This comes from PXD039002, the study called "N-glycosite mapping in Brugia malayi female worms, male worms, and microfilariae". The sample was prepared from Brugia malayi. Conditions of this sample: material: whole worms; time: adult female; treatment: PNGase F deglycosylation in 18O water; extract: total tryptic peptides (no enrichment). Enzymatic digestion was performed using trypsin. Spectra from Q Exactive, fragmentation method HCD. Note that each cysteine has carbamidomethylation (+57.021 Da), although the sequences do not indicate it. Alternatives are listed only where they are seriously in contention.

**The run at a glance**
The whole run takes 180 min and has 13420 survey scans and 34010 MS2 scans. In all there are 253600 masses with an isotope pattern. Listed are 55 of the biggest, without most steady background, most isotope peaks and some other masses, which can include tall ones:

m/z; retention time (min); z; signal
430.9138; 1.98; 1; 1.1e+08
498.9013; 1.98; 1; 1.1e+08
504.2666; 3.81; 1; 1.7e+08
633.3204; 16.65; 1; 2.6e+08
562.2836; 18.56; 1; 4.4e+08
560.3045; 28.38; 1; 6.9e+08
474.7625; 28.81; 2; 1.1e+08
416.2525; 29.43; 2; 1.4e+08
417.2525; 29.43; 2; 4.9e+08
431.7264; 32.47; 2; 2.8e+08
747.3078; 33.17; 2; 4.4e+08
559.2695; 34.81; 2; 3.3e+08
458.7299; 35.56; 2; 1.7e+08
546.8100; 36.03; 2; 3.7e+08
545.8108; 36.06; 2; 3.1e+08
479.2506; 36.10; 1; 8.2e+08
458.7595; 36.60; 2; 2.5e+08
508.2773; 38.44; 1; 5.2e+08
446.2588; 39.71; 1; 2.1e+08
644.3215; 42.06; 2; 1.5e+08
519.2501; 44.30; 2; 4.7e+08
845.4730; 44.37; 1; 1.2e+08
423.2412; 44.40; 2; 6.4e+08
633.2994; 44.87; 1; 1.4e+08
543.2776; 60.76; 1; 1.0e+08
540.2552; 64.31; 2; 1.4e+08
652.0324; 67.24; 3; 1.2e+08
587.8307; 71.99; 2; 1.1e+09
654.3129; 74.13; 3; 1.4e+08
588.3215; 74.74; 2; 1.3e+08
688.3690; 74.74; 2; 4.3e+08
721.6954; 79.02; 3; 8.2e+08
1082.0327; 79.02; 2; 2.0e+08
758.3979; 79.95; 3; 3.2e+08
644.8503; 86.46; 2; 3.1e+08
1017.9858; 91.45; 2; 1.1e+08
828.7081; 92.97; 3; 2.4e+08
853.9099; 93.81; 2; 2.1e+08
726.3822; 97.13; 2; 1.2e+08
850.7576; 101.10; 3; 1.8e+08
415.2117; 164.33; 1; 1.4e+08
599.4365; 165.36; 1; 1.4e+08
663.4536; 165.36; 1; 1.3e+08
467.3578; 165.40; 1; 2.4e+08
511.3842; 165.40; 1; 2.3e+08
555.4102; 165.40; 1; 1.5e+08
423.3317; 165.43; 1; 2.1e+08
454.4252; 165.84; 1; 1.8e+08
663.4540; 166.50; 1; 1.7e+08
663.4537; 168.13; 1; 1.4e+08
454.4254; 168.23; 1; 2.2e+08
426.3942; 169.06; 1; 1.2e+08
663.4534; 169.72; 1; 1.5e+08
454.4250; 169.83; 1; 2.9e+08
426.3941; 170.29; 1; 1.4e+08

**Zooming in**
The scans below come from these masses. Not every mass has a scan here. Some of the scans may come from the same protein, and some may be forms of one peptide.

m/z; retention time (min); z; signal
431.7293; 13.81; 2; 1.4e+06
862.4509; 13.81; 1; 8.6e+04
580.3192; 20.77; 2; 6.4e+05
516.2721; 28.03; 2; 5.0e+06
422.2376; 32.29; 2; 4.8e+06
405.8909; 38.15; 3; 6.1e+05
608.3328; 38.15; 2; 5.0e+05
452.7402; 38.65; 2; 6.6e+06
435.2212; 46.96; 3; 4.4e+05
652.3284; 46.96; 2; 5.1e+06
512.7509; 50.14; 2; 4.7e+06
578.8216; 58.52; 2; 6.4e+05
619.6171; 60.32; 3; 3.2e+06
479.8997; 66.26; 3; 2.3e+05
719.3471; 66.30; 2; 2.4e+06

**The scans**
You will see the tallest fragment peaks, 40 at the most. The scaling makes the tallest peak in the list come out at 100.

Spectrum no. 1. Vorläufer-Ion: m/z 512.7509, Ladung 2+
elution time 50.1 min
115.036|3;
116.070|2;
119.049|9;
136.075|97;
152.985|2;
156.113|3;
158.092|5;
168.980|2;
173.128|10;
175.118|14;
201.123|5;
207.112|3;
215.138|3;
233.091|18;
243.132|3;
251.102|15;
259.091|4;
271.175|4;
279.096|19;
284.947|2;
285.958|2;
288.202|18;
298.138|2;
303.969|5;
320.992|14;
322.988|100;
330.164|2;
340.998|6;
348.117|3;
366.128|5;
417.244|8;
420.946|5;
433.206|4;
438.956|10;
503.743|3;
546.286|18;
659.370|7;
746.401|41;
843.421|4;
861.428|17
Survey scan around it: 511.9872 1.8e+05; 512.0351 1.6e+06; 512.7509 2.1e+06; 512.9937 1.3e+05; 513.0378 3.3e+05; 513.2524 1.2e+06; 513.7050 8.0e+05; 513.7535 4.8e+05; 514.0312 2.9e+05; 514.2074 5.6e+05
Assignments:
y1 175.118
y2 288.202
y3 417.244
y4 546.286
y5 659.370
y6 746.401
y7 861.428
b2 279.096
b3 366.128
y1-NH3 158.092
y2-NH3 271.175
y7-H2O 843.421
b3-H2O 348.117
a2 251.102
parent-H2O²⁺ 503.743
internal SL-CO 173.128
internal SL 201.123
internal LE-CO 215.138
internal LE 243.132
internal EE 259.091
internal SLE 330.164
Y immonium 136.075
Rank 1: YDSLEEIR (0.99)
Source protein: Major antigen, putative (Bma-lfi-1.1, A0A4E9FCT2)

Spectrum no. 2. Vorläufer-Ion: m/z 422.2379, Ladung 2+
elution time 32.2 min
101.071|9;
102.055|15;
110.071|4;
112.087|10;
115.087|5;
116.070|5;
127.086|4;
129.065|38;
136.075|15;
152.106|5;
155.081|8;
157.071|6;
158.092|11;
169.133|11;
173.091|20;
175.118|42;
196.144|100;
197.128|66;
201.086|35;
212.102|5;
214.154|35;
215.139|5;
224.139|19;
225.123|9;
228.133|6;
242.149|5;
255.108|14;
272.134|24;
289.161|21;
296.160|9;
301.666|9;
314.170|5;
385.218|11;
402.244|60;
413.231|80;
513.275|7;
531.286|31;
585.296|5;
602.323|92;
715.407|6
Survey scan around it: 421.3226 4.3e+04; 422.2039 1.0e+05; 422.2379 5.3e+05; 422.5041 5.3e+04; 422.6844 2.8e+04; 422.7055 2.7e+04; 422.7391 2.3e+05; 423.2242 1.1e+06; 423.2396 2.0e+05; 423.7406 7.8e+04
Assignments:
y1 175.118
y2 289.161
y3 402.244
y4 531.286
y5 602.323
y5²⁺ 301.666
y6 715.407
b2 242.149
y1-NH3 158.092
y2-NH3 272.134
y3-NH3 385.218
y4-H2O 513.275
y5-NH3 585.296
b2-H2O 224.139
b2-NH3 225.123
b3-NH3 296.160
a1 101.071
a2 214.154
parent-H2O²⁺ 413.231
internal AE-CO 173.091
internal AE 201.086
internal LN 228.133
internal IAE 314.170
E immonium 102.055
R-NH3 immonium 112.087
Rank 1: QIAELNR (0.99)
Source protein: Major antigen, putative (Bma-lfi-1.1, A0A4E9FCT2)

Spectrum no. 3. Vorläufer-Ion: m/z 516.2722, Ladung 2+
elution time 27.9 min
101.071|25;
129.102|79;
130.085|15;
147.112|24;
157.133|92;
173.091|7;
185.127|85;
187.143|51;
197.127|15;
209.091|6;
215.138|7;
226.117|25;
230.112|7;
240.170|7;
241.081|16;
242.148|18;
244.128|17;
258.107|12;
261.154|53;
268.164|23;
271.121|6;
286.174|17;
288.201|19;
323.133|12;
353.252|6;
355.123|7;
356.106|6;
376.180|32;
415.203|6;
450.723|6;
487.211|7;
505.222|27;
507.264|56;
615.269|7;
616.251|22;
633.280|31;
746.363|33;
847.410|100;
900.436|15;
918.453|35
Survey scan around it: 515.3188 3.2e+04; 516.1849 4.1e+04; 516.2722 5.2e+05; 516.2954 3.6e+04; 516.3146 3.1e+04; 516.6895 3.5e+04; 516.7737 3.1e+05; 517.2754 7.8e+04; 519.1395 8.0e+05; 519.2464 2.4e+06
Assignments:
y1 147.112
y2 261.154
y3 376.180
y4 505.222
y5 633.280
y6 746.363
y7 847.410
y8 918.453
b2 185.127
b3 286.174
y1-H2O 129.102
y1-NH3 130.085
y2-NH3 244.128
y4-H2O 487.211
y5-H2O 615.269
y5-NH3 616.251
y7-H2O²⁺ 415.203
y8-H2O 900.436
y8-H2O²⁺ 450.723
b3-H2O 268.164
a2 157.133
parent-H2O²⁺ 507.264
internal AT 173.091
internal TL-CO 187.143
internal TL-H2O 197.127
internal TL 215.138
internal QE-CO 230.112
internal LQ 242.148
internal QE 258.107
Q immonium 101.071
Rank 1: IATLQEDNK (0.99)
Source protein: Major antigen, putative (Bma-lfi-1.1, A0A4E9FCT2)

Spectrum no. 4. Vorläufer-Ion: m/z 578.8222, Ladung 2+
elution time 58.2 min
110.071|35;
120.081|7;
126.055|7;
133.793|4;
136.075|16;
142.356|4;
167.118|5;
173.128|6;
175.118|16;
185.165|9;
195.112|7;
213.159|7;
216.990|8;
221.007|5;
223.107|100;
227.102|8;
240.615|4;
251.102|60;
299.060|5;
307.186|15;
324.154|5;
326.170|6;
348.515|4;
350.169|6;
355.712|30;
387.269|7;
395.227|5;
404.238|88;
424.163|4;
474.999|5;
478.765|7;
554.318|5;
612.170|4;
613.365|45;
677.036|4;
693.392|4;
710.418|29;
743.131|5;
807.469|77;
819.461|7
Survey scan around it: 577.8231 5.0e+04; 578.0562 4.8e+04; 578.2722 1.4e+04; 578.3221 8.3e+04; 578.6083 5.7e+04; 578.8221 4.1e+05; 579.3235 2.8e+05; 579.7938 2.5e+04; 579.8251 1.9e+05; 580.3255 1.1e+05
Assignments:
y1 175.118
y3 387.269
y5 613.365
y5²⁺ 307.186
y6 710.418
y6²⁺ 355.712
y7 807.469
y7²⁺ 404.238
b2 251.102
b3 350.169
y6-NH3 693.392
a2 223.107
internal PP-CO 167.118
internal VL-CO 185.165
internal PP 195.112
internal VL 213.159
internal PE 227.102
internal PPE 324.154
internal PEV 326.170
Y immonium 136.075
Rank 1: SYVPPPEVLR (0.99)
Source protein: Major antigen, putative (Bma-lfi-1.1, A0A4E9FCT2)

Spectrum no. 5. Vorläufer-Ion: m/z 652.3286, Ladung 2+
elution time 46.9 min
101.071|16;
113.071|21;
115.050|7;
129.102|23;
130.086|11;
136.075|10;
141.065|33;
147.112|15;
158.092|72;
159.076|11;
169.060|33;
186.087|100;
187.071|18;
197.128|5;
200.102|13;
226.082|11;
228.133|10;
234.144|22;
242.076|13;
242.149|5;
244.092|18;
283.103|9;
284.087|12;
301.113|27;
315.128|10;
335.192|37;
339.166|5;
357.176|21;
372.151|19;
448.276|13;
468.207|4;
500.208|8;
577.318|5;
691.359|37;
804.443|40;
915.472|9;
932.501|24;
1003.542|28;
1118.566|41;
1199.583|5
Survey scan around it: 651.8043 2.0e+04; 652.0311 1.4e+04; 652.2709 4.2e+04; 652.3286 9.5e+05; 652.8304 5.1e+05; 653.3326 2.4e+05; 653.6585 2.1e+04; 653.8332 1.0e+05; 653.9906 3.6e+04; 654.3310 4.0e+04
Assignments:
y1 147.112
y2 234.144
y3 335.192
y4 448.276
y5 577.318
y6 691.359
y7 804.443
y8 932.501
y9 1003.542
y10 1118.566
b2 186.087
b3 301.113
b4 372.151
b5 500.208
y1-H2O 129.102
y1-NH3 130.086
y8-NH3 915.472
b2-NH3 169.060
b3-H2O 283.103
b3-NH3 284.087
a2 158.092
internal AD-CO 159.076
internal AD 187.071
internal AQ 200.102
internal NE-H2O 226.082
internal IN 228.133
internal QI 242.149
internal NE 244.092
internal DAQ 315.128
internal INE-H2O 339.166
internal INE 357.176
Q immonium 101.071
Rank 1: NADAQINELTSK (0.99)
Source protein: Major antigen, putative (Bma-lfi-1.1, A0A4E9FCT2)

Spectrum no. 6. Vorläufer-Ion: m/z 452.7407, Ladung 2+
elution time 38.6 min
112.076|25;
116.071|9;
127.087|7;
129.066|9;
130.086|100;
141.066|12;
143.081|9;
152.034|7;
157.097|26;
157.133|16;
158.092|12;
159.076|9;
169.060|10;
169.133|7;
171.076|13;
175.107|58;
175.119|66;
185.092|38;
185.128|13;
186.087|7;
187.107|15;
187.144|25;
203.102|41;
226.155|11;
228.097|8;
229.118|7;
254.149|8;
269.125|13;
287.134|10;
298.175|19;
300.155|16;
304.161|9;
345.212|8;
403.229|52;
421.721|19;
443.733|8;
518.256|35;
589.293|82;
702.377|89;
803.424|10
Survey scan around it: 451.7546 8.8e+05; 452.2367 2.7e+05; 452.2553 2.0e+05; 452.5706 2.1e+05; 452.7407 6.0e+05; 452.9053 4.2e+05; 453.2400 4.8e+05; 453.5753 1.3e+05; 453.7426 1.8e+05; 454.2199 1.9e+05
Assignments:
y1 175.119
y2 304.161
y3 403.229
y4 518.256
y5 589.293
y6 702.377
y7 803.424
b2 203.102
y1-NH3 158.092
y2-NH3 287.134
b2-H2O 185.092
b3-H2O 298.175
a2 175.107
parent-H2O²⁺ 443.733
internal LA-CO 157.133
internal LA 185.128
internal VE 229.118
internal LAD 300.155
Rank 1: TTLADVER (0.99)
Source protein: Major antigen, putative (Bma-lfi-1.1, A0A4E9FCT2)

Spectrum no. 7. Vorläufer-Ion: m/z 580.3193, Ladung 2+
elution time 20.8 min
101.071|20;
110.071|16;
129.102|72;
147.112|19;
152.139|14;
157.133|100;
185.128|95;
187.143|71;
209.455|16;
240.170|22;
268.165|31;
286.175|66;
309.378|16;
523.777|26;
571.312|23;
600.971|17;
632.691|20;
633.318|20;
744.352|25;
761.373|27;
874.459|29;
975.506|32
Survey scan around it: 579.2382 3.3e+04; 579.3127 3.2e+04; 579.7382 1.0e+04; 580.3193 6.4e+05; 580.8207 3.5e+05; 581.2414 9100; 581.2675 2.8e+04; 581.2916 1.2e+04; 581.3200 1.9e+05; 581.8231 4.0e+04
Against scan 3, this peptide measures about 128.09 Da heavier. The peaks in common include that scan's b2, b3 and y1. Moved by the same mass: that scan's y4 to 633.318 (y5 here), y5 to 761.373 (y6 here), y6 to 874.459 (y7 here), y7 to 975.506 (y8 here).
Assignments:
y1 147.112
y5 633.318
y6 761.373
y7 874.459
y8 975.506
y9²⁺ 523.777
b2 185.128
b3 286.175
y1-H2O 129.102
y6-NH3 744.352
b3-H2O 268.165
a2 157.133
parent-H2O²⁺ 571.312
Q immonium 101.071
Rank 1: IATLQEDNKK (0.99)
Source protein: Major antigen, putative (Bma-lfi-1.1, A0A4E9FCT2)

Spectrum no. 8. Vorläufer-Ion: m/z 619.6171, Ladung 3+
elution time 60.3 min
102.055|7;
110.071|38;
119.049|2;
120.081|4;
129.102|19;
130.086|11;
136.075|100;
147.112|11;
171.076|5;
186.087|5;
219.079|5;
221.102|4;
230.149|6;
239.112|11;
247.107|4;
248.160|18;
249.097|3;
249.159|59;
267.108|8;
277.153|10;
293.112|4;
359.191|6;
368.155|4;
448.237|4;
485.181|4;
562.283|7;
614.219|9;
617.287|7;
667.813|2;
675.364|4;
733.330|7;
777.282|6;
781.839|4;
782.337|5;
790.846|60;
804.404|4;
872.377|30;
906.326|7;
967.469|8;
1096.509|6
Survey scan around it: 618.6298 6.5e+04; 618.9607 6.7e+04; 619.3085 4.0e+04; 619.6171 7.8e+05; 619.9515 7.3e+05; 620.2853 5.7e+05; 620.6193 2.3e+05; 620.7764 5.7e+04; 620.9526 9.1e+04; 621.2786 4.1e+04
Assignments:
y1 147.112
y2 248.160
y4 448.237
y5 562.283
y6 675.364
y7 804.404
y8 967.469
y9 1096.509
y10²⁺ 617.287
y11²⁺ 667.813
y12²⁺ 733.330
y13²⁺ 790.846
y14²⁺ 872.377
b2 277.153
y1-H2O 129.102
y1-NH3 130.086
y2-H2O 230.149
y3-H2O 359.191
y13-H2O²⁺ 781.839
y13-NH3²⁺ 782.337
a2 249.159
internal NA 186.087
internal TH-H2O 221.102
internal TH 239.112
internal HE-H2O 249.097
internal HE 267.108
internal EY 293.112
internal THE 368.155
internal DMTH 485.181
E immonium 102.055
H immonium 110.071
Y immonium 136.075
Rank 1: LYDMTHEYEINAETK (0.99)
Source protein: Major antigen, putative (Bma-lfi-1.1, A0A4E9FCT2)

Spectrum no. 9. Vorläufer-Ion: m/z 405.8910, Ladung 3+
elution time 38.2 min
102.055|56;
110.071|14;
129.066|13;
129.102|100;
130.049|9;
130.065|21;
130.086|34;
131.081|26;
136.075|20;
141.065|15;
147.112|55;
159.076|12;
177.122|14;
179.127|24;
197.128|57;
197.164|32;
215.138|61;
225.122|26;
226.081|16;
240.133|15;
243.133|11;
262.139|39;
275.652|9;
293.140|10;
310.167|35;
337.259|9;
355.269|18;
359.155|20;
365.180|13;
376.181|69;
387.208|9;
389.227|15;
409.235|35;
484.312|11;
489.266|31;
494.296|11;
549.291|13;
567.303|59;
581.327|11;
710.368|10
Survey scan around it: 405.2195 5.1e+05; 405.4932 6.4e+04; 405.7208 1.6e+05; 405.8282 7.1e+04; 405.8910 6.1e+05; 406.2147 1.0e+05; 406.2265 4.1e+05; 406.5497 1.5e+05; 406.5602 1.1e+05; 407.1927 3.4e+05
Assignments:
y1 147.112
y2 262.139
y3 376.181
y4 489.266
b3 355.269
b4 484.312
y1-H2O 129.102
y1-NH3 130.086
y3-NH3 359.155
b3-H2O 337.259
b5-NH3 581.327
b6-NH3 710.368
E immonium 102.055
Rank 1: KILENELNDK (0.99)
Source protein: Major antigen, putative (Bma-lfi-1.1, A0A4E9FCT2)

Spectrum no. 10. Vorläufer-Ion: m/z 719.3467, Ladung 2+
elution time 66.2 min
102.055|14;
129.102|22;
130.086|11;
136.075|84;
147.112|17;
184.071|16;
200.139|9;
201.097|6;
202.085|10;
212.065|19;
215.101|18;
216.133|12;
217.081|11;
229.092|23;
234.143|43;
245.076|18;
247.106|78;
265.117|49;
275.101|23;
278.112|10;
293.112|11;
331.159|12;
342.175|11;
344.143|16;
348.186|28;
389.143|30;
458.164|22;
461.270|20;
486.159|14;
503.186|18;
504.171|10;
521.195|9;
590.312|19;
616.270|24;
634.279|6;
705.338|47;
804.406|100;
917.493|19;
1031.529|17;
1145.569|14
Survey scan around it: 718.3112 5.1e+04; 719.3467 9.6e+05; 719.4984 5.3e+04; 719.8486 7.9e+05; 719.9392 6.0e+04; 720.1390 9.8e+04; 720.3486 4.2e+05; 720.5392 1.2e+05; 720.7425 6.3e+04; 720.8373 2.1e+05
Assignments:
y1 147.112
y2 234.143
y3 348.186
y4 461.270
y5 590.312
y6 705.338
y7 804.406
y8 917.493
y9 1031.529
y10 1145.569
b2 293.112
b4 521.195
b5 634.279
y1-H2O 129.102
y1-NH3 130.086
y2-H2O 216.133
y3-NH3 331.159
b2-H2O 275.101
b3-H2O 389.143
b4-H2O 503.186
b4-NH3 504.171
b5-H2O 616.270
a1 102.055
a2 265.117
internal NN-CO 201.097
internal VD 215.101
internal DE-CO 217.081
internal NN 229.092
internal DE 245.076
internal YN 278.112
internal NNI 342.175
internal VDE 344.143
Y immonium 136.075
Rank 1: EYNNIVDELNSK (0.99)
Source protein: Major antigen, putative (Bma-lfi-1.1, A0A4E9FCT2)

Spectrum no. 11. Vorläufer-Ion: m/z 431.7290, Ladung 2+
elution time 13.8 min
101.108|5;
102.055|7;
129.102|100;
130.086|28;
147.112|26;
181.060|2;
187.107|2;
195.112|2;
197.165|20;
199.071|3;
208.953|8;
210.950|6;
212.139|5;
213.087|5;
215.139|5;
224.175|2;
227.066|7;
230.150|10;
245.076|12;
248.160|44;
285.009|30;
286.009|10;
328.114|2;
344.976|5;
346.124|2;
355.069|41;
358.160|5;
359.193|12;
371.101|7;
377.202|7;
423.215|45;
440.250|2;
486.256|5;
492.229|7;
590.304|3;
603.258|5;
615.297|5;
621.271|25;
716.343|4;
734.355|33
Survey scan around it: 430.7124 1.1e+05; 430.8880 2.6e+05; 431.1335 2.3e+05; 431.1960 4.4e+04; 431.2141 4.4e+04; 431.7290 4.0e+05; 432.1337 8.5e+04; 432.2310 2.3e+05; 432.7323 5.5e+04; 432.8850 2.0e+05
Assignments:
y1 147.112
y2 248.160
y3 377.202
y4 492.229
y5 621.271
y6 734.355
b4 486.256
b5 615.297
b6 716.343
y1-H2O 129.102
y1-NH3 130.086
y2-H2O 230.150
y3-H2O 359.193
y5-H2O 603.258
b2-H2O 224.175
a1 101.108
parent-NH3²⁺ 423.215
internal ED-H2O 227.066
internal ED 245.076
internal DET-H2O 328.114
internal DET 346.124
internal IED 358.160
E immonium 102.055
Rank 1: KIEDETK (0.99)
Source protein: Major antigen, putative (Bma-lfi-1.1, A0A4E9FCT2)

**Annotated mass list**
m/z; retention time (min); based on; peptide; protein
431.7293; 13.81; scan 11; KIEDETK; Bma-lfi-1.1
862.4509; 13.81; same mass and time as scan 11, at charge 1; KIEDETK; Bma-lfi-1.1
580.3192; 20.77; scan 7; IATLQEDNKK; Bma-lfi-1.1
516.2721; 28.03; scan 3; IATLQEDNK; Bma-lfi-1.1
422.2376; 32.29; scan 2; QIAELNR; Bma-lfi-1.1
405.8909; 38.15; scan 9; KILENELNDK; Bma-lfi-1.1
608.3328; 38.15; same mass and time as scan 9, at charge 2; KILENELNDK; Bma-lfi-1.1
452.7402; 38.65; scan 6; TTLADVER; Bma-lfi-1.1
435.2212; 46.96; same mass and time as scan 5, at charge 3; NADAQINELTSK; Bma-lfi-1.1
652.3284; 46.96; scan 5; NADAQINELTSK; Bma-lfi-1.1
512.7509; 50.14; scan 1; YDSLEEIR; Bma-lfi-1.1
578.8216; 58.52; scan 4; SYVPPPEVLR; Bma-lfi-1.1
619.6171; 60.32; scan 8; LYDMTHEYEINAETK; Bma-lfi-1.1
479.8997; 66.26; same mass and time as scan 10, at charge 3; EYNNIVDELNSK; Bma-lfi-1.1
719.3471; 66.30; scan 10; EYNNIVDELNSK; Bma-lfi-1.1

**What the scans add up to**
- Scans 1, 2, 3, 4, 5, 6, 7, 8, 9, 10 and 11: 11 peptides of Major antigen, putative (Bma-lfi-1.1, A0A4E9FCT2). These scans cover residues 379-393, 402-411, 433-452, 458-464, 517-524, 536-542, 552-561, 579-590 and 599-608 of its 2029 residues.